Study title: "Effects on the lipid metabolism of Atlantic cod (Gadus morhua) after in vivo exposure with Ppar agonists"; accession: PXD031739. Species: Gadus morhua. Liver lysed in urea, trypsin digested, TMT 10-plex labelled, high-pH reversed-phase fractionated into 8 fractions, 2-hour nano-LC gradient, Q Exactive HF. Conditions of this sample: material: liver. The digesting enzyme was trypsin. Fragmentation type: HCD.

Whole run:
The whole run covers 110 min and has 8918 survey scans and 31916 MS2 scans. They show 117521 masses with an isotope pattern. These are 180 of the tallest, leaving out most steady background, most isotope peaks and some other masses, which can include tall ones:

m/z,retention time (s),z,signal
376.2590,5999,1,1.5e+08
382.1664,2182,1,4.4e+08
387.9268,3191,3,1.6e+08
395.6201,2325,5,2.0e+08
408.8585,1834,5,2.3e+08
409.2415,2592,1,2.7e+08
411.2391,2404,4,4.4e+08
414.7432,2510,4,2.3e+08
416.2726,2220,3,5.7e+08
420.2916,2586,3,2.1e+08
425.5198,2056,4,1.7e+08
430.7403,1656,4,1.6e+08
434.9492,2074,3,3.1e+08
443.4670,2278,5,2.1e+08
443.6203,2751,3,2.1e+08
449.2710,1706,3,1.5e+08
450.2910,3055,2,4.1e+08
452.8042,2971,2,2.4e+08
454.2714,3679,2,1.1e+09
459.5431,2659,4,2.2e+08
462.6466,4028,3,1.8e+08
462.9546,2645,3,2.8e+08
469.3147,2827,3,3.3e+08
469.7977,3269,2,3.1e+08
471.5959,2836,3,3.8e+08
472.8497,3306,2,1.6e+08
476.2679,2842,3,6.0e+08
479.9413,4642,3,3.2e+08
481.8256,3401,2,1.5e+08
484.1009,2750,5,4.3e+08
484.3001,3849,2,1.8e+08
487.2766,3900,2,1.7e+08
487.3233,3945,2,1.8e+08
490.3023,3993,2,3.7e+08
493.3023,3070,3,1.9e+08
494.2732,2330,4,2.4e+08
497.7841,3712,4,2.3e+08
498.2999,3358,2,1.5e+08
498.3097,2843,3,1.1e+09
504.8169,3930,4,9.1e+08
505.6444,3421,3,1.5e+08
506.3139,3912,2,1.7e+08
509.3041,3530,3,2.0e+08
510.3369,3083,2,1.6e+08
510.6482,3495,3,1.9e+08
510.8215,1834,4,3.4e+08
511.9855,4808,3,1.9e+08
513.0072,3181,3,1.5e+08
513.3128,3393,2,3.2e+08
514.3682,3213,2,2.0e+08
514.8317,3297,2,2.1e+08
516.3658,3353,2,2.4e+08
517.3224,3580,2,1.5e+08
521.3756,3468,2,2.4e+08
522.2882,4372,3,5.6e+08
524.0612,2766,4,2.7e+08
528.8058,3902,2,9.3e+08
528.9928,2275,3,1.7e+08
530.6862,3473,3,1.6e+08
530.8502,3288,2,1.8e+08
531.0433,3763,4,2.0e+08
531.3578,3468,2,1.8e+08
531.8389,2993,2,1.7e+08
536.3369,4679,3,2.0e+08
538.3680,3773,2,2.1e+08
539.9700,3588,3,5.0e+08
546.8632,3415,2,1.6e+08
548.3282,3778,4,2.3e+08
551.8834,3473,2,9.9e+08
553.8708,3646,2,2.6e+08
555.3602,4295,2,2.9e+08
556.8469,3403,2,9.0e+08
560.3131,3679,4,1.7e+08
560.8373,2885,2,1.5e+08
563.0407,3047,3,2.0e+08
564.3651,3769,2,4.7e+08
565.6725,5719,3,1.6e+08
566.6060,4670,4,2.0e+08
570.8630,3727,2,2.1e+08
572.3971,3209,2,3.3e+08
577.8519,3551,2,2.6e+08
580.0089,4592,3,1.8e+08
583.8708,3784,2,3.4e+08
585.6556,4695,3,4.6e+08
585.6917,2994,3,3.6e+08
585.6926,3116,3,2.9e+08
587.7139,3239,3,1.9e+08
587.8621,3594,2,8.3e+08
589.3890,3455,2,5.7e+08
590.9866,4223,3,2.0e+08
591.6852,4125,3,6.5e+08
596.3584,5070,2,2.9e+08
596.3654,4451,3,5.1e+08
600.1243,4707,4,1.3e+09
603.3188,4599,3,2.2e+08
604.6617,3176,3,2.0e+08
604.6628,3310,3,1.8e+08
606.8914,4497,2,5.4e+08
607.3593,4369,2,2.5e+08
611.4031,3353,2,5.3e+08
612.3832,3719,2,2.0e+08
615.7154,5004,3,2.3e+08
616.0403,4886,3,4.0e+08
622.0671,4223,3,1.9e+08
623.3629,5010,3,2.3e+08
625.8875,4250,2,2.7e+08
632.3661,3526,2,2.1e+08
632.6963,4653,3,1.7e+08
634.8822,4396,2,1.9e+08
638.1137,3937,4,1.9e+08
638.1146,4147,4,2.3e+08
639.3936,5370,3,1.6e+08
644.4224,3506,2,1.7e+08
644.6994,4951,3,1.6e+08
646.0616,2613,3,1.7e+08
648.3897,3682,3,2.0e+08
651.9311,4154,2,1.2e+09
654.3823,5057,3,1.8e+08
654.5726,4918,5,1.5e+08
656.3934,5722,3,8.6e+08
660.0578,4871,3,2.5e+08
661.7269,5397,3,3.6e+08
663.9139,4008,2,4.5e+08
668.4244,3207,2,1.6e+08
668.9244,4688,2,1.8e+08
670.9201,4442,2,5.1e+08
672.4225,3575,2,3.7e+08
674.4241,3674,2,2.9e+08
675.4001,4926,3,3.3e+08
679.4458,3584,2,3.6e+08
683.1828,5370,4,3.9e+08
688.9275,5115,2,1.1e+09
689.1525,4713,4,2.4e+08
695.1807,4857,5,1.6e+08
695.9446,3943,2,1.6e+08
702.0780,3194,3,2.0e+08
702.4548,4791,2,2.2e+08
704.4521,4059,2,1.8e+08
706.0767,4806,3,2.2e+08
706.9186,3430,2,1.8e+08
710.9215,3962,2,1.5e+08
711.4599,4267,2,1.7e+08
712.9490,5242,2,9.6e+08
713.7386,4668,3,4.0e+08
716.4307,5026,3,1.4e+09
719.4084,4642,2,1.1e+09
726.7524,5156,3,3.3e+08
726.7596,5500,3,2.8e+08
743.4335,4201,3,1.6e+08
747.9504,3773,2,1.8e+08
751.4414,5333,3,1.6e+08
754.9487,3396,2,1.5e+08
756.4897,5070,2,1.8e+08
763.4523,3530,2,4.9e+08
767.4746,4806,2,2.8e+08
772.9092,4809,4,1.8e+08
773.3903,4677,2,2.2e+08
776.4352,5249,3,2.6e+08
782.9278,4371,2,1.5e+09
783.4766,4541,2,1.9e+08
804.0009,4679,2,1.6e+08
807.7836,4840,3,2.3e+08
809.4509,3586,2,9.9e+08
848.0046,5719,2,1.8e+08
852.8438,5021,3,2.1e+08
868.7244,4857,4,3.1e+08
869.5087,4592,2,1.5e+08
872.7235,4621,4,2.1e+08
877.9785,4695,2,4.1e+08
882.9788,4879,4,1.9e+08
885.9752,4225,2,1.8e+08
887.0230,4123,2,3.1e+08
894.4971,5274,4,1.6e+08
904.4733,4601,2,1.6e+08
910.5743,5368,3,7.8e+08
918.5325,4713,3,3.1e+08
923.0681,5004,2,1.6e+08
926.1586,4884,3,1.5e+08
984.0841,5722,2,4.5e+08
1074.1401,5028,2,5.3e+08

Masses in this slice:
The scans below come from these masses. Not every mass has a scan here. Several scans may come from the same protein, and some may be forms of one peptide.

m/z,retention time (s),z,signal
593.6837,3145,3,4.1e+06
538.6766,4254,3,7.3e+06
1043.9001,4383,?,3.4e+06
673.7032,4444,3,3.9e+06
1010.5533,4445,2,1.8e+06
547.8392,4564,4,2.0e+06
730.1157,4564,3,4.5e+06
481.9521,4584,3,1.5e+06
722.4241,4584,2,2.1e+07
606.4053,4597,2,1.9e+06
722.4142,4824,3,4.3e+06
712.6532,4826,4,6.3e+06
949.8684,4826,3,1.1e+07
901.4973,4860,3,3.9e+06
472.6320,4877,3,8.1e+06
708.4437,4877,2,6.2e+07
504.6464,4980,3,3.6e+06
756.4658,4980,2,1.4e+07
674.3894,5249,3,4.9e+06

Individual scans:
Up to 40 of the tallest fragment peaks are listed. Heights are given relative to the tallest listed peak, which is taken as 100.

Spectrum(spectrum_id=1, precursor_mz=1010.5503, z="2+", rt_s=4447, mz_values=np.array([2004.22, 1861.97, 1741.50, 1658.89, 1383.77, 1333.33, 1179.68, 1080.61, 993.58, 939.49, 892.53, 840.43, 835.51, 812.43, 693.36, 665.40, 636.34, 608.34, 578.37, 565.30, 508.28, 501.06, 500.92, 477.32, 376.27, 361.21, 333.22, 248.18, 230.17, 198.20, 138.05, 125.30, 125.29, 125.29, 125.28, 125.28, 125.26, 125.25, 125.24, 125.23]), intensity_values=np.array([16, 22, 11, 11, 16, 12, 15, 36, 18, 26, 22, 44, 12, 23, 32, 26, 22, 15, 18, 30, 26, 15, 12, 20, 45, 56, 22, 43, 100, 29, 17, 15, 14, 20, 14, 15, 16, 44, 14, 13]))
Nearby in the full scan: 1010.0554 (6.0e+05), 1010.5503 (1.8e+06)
Assignments: 230.17 -> tag ion, 361.21 -> b1, 376.27 -> y1, 840.43 -> b6, 1080.61 -> y9, 693.36 -> b5, 565.30 -> b3, 939.49 -> b7, 665.40 -> y4, 508.28 -> b2, 812.43 -> a6, 333.22 -> a1, 892.53 -> y7, 636.34 -> b4, 477.32 -> y2, 993.58 -> y8, 578.37 -> y3, 1383.77 -> y12, 608.34 -> a4, 1179.68 -> y10, 835.51 -> y6, 1658.89 -> y15
Likeliest peptide: [TMT6plex]-MFGAGFVSTGGLSTTK[TMT6plex] at M+1
Confidence in the match: almost certain
Other possibilities: none found

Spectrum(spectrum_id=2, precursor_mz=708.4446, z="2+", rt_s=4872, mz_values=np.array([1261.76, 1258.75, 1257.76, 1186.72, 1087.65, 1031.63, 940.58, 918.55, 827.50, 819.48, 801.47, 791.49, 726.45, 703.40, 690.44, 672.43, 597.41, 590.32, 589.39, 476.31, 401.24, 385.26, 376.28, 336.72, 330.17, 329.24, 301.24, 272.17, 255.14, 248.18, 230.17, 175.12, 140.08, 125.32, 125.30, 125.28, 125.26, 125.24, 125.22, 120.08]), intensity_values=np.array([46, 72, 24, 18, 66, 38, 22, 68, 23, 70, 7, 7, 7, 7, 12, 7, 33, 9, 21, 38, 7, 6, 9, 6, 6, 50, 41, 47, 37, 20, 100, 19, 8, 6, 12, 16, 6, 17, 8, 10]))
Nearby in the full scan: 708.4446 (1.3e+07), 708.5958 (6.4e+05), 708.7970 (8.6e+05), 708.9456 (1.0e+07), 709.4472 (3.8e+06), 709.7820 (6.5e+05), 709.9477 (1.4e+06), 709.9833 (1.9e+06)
Assignments: 230.17 -> tag ion, 819.48 -> b5, 918.55 -> b6, 1087.65 -> y9, 329.24 -> b1, 272.17 -> y2, 301.24 -> a1, 476.31 -> b2, 1031.63 -> b7, 255.14 -> y2-17, 597.41 -> y5, 827.50 -> y7, 940.58 -> y8, 589.39 -> b3, 175.12 -> y1, 690.44 -> b4, 120.08 -> Imm-F, 726.45 -> y6, 672.43 -> b4-18, 791.49 -> a5, 801.47 -> b5-18, 385.26 -> y3, 330.17 -> internal TEV
Likeliest peptide: [TMT6plex]-VFITEVLIPR
Confidence in the match: almost certain
Other possibilities: none found

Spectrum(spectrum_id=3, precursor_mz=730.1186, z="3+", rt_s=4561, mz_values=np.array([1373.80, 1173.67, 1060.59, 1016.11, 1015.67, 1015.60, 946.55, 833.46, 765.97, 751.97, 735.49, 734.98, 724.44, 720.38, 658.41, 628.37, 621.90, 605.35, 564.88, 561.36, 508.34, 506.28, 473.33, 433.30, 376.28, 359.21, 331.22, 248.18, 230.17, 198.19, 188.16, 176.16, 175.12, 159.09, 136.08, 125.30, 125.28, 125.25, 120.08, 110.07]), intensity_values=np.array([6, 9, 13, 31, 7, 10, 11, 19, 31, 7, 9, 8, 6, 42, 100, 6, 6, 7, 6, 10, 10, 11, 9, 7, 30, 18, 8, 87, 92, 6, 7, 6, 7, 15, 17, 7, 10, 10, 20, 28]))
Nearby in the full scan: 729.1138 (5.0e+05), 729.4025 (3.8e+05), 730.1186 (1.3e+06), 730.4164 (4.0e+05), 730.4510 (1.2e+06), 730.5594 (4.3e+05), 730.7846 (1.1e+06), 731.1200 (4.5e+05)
Assignments: 658.41 -> y4, 230.17 -> tag ion, 720.38 -> b4, 765.97 -> b9(2+), 376.28 -> y1, 120.08 -> Imm-F, 833.46 -> b5, 359.21 -> b1, 1060.59 -> b7, 946.55 -> b6, 506.28 -> b2, 508.34 -> y5(2+), 561.36 -> y3, 1173.67 -> b8, 735.49 -> y9(2+) iso1, 331.22 -> a1, 734.98 -> y9(2+), 605.35 -> b3, 1015.67 -> y5, 564.88 -> y6(2+), 621.90 -> y7(2+), 724.44 -> precursor-17(3+)
Likeliest peptide: [TMT6plex]-EFVDLLNLK[TMT6plex]PGQK[TMT6plex]
Confidence in the match: almost certain
Other possibilities: none found

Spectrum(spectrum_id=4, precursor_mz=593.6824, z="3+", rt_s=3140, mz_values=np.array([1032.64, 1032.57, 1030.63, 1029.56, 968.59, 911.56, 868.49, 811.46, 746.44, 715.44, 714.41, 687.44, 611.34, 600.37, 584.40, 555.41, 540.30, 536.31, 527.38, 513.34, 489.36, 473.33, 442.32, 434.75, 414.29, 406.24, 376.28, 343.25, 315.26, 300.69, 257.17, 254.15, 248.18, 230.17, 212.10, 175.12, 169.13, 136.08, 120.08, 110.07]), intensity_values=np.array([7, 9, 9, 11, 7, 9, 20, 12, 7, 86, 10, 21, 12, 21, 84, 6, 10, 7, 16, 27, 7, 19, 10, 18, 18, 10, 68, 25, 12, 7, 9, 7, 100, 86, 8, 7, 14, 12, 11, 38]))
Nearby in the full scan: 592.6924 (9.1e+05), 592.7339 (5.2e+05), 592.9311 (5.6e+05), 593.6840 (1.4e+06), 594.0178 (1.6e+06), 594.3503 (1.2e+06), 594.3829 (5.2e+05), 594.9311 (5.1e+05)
Assignments: 230.17 -> tag ion, 715.44 -> b5, 584.40 -> b4, 376.28 -> y1, 110.07 -> Imm-H, 513.34 -> y2, 343.25 -> b1, 687.44 -> a5, 600.37 -> y3, 868.49 -> y6, 414.29 -> b2, 434.75 -> y6(2+), 527.38 -> b3, 811.46 -> y5, 315.26 -> a1, 406.24 -> y5(2+), 714.41 -> y4, 911.56 -> b7, 257.17 -> y2(2+), 212.10 -> internal PN, 300.69 -> y3(2+), 254.15 -> internal PVG, 968.59 -> b8
Likeliest peptide: [TMT6plex]-IALGMPVGPNSHK[TMT6plex]
Confidence in the match: almost certain
Other possibilities: none found

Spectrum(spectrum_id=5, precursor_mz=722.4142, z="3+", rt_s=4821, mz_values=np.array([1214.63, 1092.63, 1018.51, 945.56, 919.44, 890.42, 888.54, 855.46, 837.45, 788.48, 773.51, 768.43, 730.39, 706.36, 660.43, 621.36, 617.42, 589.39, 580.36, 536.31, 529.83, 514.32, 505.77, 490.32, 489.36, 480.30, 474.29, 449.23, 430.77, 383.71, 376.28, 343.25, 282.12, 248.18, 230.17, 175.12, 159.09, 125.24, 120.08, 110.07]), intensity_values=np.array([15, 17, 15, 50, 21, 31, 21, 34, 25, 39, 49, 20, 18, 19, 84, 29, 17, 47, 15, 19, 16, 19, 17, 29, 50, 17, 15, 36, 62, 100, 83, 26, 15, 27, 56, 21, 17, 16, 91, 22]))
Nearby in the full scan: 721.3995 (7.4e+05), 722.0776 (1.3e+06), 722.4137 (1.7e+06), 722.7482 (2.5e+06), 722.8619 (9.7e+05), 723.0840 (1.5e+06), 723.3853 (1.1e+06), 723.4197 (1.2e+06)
Assignments: 120.08 -> Imm-F, 660.43 -> b4, 376.28 -> y1, 230.17 -> tag ion, 489.36 -> y2, 773.51 -> b5, 589.39 -> b3, 788.48 -> y5, 490.32 -> b2, 343.25 -> b1, 617.42 -> y3
Likeliest peptide: [TMT6plex]-LFVALNGFQSAGNQLK[TMT6plex]
Confidence in the match: highly likely
Other possibilities: none found

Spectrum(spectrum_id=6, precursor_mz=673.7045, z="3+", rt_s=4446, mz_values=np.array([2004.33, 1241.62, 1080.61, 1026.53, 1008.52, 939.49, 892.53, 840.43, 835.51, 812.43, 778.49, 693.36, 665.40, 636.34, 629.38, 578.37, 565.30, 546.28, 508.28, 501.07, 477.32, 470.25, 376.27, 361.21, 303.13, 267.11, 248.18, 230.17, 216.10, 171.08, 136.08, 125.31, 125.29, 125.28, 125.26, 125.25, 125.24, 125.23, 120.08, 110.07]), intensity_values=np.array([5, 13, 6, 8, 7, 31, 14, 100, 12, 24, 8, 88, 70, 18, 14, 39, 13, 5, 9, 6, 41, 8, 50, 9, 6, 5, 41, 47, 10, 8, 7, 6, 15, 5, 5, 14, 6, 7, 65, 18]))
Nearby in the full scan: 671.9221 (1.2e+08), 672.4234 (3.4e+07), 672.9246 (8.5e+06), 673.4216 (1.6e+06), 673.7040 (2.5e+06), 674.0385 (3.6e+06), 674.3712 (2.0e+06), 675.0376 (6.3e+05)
Assignments: 840.43 -> b6, 693.36 -> b5, 665.40 -> y4, 120.08 -> Imm-F, 376.27 -> y1, 230.17 -> tag ion, 477.32 -> y2, 578.37 -> y3, 939.49 -> b7, 812.43 -> a6, 636.34 -> b4, 892.53 -> y7, 565.30 -> b3, 1241.62 -> b11, 835.51 -> y6, 216.10 -> internal TGG, 361.21 -> b1, 508.28 -> b2, 1026.53 -> b8, 778.49 -> y5, 1008.52 -> b8-18, 303.13 -> internal STGG, 1080.61 -> y9
Likeliest peptide: [TMT6plex]-MFGAGFVSTGGLSTTK[TMT6plex]
Confidence in the match: almost certain
Other possibilities: none found

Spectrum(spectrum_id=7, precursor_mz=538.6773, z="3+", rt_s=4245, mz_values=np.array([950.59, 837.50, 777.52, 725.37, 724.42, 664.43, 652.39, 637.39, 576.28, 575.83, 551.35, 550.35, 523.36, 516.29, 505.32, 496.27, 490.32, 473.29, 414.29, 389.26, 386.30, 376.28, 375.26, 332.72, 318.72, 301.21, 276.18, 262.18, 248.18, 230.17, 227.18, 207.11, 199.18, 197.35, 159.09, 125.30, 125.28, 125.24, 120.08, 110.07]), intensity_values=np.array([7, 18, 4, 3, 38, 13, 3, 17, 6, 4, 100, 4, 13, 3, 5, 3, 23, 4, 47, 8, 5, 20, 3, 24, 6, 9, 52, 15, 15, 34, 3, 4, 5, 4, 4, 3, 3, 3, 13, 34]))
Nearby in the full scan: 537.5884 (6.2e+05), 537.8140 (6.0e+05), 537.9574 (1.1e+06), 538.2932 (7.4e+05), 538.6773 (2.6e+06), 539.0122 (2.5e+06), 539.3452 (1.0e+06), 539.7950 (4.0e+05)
Assignments: 551.35 -> b3, 276.18 -> b3(2+), 414.29 -> b2, 724.42 -> y4, 110.07 -> Imm-H, 230.17 -> tag ion, 332.72 -> b4(2+), 490.32 -> y2, 376.28 -> y1, 837.50 -> y5, 637.39 -> y3, 120.08 -> Imm-F, 523.36 -> a3, 664.43 -> b4, 301.21 -> b1, 389.26 -> b5(2+), 950.59 -> y6, 386.30 -> a2, 199.18 -> internal IL-28, 473.29 -> y2-17, 777.52 -> b5, 227.18 -> internal IL
Likeliest peptide: [TMT6plex]-ALHILLSFNK[TMT6plex]
Confidence in the match: almost certain
Other possibilities: none found

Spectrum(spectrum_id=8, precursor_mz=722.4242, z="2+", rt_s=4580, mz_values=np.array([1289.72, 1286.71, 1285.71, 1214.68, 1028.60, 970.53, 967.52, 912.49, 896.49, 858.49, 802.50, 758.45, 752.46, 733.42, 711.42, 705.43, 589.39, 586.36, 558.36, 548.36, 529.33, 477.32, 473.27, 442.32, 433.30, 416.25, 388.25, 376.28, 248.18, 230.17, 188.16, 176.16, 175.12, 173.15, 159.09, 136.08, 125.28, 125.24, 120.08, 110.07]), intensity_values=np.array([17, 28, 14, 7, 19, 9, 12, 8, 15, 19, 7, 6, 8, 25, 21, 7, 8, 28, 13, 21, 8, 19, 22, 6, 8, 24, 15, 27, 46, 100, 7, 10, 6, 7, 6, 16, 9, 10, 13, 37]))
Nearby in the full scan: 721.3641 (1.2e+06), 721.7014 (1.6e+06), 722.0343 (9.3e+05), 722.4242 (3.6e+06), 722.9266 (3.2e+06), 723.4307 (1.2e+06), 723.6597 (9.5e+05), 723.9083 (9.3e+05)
Assignments: 230.17 -> tag ion, 586.36 -> b3, 376.28 -> y1, 733.42 -> b4, 416.25 -> b1, 473.27 -> b2, 548.36 -> y3, 711.42 -> y4, 477.32 -> y2, 1028.60 -> y7, 858.49 -> y5, 136.08 -> Imm-Y, 896.49 -> b5, 388.25 -> a1, 558.36 -> a3, 120.08 -> Imm-F, 967.52 -> b6, 705.43 -> a4, 159.09 -> Imm-W
Likeliest peptide: [TMT6plex]-WGLFYATK[TMT6plex]
Confidence in the match: almost certain
Other possibilities: none found

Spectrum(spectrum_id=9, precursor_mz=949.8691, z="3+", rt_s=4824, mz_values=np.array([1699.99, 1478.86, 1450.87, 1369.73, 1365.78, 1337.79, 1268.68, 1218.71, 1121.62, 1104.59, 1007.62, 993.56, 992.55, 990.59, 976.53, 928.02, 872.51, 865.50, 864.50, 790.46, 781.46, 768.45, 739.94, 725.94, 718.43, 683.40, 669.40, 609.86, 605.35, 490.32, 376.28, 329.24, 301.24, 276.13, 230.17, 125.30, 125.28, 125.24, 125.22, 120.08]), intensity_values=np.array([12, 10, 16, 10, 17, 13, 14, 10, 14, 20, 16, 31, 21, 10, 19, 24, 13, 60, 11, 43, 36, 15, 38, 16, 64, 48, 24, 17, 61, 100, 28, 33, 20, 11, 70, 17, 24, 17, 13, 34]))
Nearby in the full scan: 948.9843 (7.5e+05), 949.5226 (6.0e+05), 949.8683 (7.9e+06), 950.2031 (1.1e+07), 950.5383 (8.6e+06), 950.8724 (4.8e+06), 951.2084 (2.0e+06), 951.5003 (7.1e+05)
Assignments: 490.32 -> y2, 230.17 -> tag ion, 718.43 -> y4, 605.35 -> y3, 865.50 -> y5, 683.40 -> b11(2+), 790.46 -> b13(2+), 739.94 -> b12(2+), 781.46 -> b13-18(2+), 120.08 -> Imm-F, 329.24 -> b1, 993.56 -> y6, 376.28 -> y1, 928.02 -> b15(2+), 1104.59 -> y7-17, 301.24 -> a1, 976.53 -> y6-17, 1365.78 -> b11, 609.86 -> b10(2+), 1007.62 -> b7, 1450.87 -> a12, 1121.62 -> y7, 1268.68 -> y8, 1337.79 -> a11, 276.13 -> internal FQ, 1478.86 -> b12, 1369.73 -> y9, 1218.71 -> b10, 990.59 -> b7-17
Likeliest peptide: [TMT6plex]-VPRPQVTPGGFLTFQQFLDNK[TMT6plex]
Confidence in the match: almost certain
Other possibilities: none found

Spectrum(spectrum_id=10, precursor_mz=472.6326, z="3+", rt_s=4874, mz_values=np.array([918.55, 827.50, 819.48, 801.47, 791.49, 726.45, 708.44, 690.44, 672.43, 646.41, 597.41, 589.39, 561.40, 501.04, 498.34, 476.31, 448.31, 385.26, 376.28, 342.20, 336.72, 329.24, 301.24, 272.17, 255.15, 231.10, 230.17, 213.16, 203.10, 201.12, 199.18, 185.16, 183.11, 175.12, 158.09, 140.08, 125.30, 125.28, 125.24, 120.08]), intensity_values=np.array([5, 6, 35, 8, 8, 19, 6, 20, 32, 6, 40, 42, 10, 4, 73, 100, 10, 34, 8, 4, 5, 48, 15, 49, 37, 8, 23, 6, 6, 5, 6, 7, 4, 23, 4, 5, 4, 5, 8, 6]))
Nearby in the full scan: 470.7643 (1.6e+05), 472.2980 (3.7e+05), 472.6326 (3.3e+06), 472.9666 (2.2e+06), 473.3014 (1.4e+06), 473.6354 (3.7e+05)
Same neutral mass as scan 2, in a different charge state and at about the same time. Shared peaks include scan 2's b5, b6, y1, y2, y3, y5, y6 and y7.
Assignments: 476.31 -> b2, 498.34 -> y4, 272.17 -> y2, 329.24 -> b1, 589.39 -> b3, 597.41 -> y5, 255.15 -> y2-17, 819.48 -> b5, 385.26 -> y3, 672.43 -> b4-18, 175.12 -> y1, 230.17 -> tag ion, 690.44 -> b4, 726.45 -> y6, 301.24 -> a1, 448.31 -> a2, 561.40 -> a3, 801.47 -> b5-18, 791.49 -> a5, 231.10 -> internal TE, 185.16 -> internal VL-28, 708.44 -> y6-18, 120.08 -> Imm-F, 827.50 -> y7, 203.10 -> internal TE-28, 213.16 -> internal VL, 918.55 -> b6, 158.09 -> y1-17, 342.20 -> internal EVL
Likeliest peptide: [TMT6plex]-VFITEVLIPR
Confidence in the match: almost certain
Other possibilities: none found

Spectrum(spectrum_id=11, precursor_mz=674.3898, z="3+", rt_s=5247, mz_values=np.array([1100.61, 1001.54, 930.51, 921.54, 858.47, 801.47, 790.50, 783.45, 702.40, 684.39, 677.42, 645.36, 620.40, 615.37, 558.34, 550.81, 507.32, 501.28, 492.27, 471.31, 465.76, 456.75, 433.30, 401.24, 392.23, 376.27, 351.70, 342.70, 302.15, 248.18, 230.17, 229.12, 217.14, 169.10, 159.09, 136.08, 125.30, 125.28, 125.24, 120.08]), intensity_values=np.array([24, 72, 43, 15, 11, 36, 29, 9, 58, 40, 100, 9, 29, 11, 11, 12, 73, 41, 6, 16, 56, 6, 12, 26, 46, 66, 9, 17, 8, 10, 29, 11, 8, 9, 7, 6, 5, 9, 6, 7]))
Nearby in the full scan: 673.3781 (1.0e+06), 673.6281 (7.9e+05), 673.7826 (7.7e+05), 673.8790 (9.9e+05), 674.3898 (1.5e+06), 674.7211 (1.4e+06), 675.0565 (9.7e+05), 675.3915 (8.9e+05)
Assignments: 677.42 -> y4, 507.32 -> y2, 1001.54 -> b9, 376.27 -> y1, 702.40 -> b6, 930.51 -> b8, 684.39 -> b6-18, 801.47 -> b7, 230.17 -> tag ion, 790.50 -> y5, 620.40 -> y3, 1100.61 -> b10, 471.31 -> b3, 921.54 -> y6, 229.12 -> internal VE, 615.37 -> b5, 558.34 -> b4, 783.45 -> b7-18, 302.15 -> internal AVM
Likeliest peptide: [TMT6plex]-GALSGSVEAVMLGLMK[TMT6plex]
Confidence in the match: almost certain
Other possibilities: none found

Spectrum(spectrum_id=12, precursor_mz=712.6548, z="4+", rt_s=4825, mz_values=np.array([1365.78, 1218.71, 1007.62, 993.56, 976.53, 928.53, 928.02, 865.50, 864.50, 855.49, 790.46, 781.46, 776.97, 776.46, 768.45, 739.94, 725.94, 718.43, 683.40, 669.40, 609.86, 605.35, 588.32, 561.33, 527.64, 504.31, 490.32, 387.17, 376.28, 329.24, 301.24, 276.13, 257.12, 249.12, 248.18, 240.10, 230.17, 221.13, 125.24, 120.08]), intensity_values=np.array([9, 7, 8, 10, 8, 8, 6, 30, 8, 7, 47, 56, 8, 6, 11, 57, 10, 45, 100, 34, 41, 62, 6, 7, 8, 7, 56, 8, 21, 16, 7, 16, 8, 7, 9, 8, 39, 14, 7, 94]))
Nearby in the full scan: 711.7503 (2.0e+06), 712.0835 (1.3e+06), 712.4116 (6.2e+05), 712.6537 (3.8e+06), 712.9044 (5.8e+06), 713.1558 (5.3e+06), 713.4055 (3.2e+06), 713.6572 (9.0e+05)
Same neutral mass as scan 9, at another charge and at about the same time. The peaks in common include scan 9's b13(2+), b15(2+), y1, y2, y3, y4, y5 and y6.
Assignments: 683.40 -> b11(2+), 120.08 -> Imm-F, 605.35 -> y3, 739.94 -> b12(2+), 781.46 -> b13-18(2+), 490.32 -> y2, 790.46 -> b13(2+), 718.43 -> y4, 609.86 -> b10(2+), 230.17 -> tag ion, 865.50 -> y5, 376.28 -> y1, 276.13 -> internal FQ, 329.24 -> b1, 221.13 -> internal TF-28, 993.56 -> y6, 1365.78 -> b11, 1007.62 -> b7, 976.53 -> y6-17, 257.12 -> internal QQ, 928.53 -> b15(2+) iso1, 504.31 -> b7(2+), 301.24 -> a1, 1218.71 -> b10, 249.12 -> internal TF, 588.32 -> y3-17, 928.02 -> b15(2+)
Likeliest peptide: [TMT6plex]-VPRPQVTPGGFLTFQQFLDNK[TMT6plex]
Confidence in the match: almost certain
Other possibilities: none found

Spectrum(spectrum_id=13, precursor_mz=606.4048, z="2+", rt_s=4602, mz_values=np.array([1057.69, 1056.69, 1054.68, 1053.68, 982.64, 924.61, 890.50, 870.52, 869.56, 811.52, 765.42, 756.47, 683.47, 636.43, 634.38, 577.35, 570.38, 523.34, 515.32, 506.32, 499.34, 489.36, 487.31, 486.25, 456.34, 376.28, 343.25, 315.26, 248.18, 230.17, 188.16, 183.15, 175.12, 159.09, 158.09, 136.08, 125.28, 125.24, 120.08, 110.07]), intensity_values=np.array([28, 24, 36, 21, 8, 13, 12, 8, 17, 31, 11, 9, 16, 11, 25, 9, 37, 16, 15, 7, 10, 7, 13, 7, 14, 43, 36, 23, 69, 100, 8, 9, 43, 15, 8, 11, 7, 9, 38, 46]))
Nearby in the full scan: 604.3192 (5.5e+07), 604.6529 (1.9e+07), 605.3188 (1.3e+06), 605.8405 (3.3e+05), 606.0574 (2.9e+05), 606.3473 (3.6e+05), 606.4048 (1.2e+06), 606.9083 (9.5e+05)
Assignments: 230.17 -> tag ion, 175.12 -> y1, 570.38 -> b3, 343.25 -> b1, 811.52 -> b5, 315.26 -> a1, 869.56 -> y7, 683.47 -> b4, 456.34 -> b2, 924.61 -> b6, 756.47 -> y6, 158.09 -> y1-17
Likeliest peptide: [TMT6plex]-LLNLQLIR
Confidence in the match: almost certain
Other possibilities: none found

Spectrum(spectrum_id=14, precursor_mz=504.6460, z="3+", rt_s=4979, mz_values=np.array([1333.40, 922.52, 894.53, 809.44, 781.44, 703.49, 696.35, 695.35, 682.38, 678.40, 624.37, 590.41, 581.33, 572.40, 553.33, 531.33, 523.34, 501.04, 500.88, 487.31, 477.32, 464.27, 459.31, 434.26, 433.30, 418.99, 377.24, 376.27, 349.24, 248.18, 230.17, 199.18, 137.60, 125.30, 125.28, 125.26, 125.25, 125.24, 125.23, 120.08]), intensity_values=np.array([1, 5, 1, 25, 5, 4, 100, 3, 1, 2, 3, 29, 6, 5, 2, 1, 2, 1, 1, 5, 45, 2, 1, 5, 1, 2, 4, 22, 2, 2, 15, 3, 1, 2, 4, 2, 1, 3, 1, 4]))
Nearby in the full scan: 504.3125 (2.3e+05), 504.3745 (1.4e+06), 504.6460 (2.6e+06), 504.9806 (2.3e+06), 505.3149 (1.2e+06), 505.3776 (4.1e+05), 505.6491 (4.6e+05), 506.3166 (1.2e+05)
Assignments: 696.35 -> b4, 477.32 -> y2, 590.41 -> y3, 809.44 -> b5, 376.27 -> y1, 230.17 -> tag ion, 581.33 -> b3, 922.52 -> b6, 781.44 -> a5, 434.26 -> b2, 572.40 -> y3-18, 120.08 -> Imm-F, 377.24 -> b1, 703.49 -> y4, 553.33 -> a3, 349.24 -> a1, 459.31 -> y2-18, 894.53 -> a6
Likeliest peptide: [TMT6plex]-FGFDIILTK[TMT6plex]
Confidence in the match: almost certain
Other possibilities: none found

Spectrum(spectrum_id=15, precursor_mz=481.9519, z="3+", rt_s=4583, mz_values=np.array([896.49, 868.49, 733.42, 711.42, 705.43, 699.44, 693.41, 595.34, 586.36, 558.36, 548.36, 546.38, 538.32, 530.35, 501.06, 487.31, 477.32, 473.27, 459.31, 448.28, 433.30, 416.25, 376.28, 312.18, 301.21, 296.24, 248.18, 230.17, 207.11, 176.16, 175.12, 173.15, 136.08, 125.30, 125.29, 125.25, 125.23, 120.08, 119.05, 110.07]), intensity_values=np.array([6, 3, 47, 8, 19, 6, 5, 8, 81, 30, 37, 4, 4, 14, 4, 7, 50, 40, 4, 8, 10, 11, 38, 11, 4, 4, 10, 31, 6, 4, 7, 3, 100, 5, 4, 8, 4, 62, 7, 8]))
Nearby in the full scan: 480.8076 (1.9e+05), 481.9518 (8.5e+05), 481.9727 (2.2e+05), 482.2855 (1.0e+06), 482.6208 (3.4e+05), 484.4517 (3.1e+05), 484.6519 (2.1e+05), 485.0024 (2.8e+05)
The same neutral mass as scan 8, in a different charge state and at about the same time. Recurring here: scan 8's b2, b3, b4, b5, y1, y2, y3 and y4.
Assignments: 136.08 -> Imm-Y, 586.36 -> b3, 120.08 -> Imm-F, 477.32 -> y2, 733.42 -> b4, 473.27 -> b2, 376.28 -> y1, 548.36 -> y3, 230.17 -> tag ion, 558.36 -> a3, 705.43 -> a4, 530.35 -> y3-18, 416.25 -> b1, 711.42 -> y4, 896.49 -> b5, 693.41 -> y4-18, 459.31 -> y2-18, 868.49 -> a5
Likeliest peptide: [TMT6plex]-WGLFYATK[TMT6plex]
Confidence in the match: almost certain
Other possibilities: none found

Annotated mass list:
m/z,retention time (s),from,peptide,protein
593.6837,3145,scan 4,[TMT6plex]-IALGMPVGPNSHK[TMT6plex],SF3B2
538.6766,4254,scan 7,[TMT6plex]-ALHILLSFNK[TMT6plex],gstt2
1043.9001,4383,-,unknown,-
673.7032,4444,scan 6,[TMT6plex]-MFGAGFVSTGGLSTTK[TMT6plex],phosphoethanolamine N-methyltransferase (A0A8C5AUM0)
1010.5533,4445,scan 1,[TMT6plex]-MFGAGFVSTGGLSTTK[TMT6plex] at M+1,phosphoethanolamine N-methyltransferase (A0A8C5AUM0)
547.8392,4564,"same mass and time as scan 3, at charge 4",[TMT6plex]-EFVDLLNLK[TMT6plex]PGQK[TMT6plex],phosphoethanolamine N-methyltransferase (A0A8C5AUM0)
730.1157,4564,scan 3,[TMT6plex]-EFVDLLNLK[TMT6plex]PGQK[TMT6plex],phosphoethanolamine N-methyltransferase (A0A8C5AUM0)
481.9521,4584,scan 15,[TMT6plex]-WGLFYATK[TMT6plex],phosphoethanolamine N-methyltransferase (A0A8C5AUM0)
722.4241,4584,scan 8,[TMT6plex]-WGLFYATK[TMT6plex],phosphoethanolamine N-methyltransferase (A0A8C5AUM0)
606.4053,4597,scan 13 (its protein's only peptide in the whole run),[TMT6plex]-LLNLQLIR,ST3GAL5 (rests on one peptide)
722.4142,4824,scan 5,[TMT6plex]-LFVALNGFQSAGNQLK[TMT6plex],acadvl
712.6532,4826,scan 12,[TMT6plex]-VPRPQVTPGGFLTFQQFLDNK[TMT6plex],phosphoethanolamine N-methyltransferase (A0A8C5AUM0)
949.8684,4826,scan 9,[TMT6plex]-VPRPQVTPGGFLTFQQFLDNK[TMT6plex],phosphoethanolamine N-methyltransferase (A0A8C5AUM0)
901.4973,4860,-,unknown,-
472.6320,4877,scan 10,[TMT6plex]-VFITEVLIPR,gstt2
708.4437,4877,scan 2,[TMT6plex]-VFITEVLIPR,gstt2
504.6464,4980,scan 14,[TMT6plex]-FGFDIILTK[TMT6plex],phosphoethanolamine N-methyltransferase (A0A8C5AUM0)
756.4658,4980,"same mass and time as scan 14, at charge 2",[TMT6plex]-FGFDIILTK[TMT6plex],phosphoethanolamine N-methyltransferase (A0A8C5AUM0)
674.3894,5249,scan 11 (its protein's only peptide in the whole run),[TMT6plex]-GALSGSVEAVMLGLMK[TMT6plex],ANXA2 (rests on one peptide)

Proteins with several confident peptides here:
- Scans 1, 3, 6, 8, 9, 12, 14 and 15: 5 peptides of phosphoethanolamine N-methyltransferase (A0A8C5AUM0). These scans cover residues 227-235, 257-277, 290-318 and 517-524 of its 525 residues.
- Scans 2, 7 and 10: 2 peptides of glutathione transferase (gstt2, A0A8C4ZN85). These scans cover residues 21-30 and 118-127 of its 229 residues.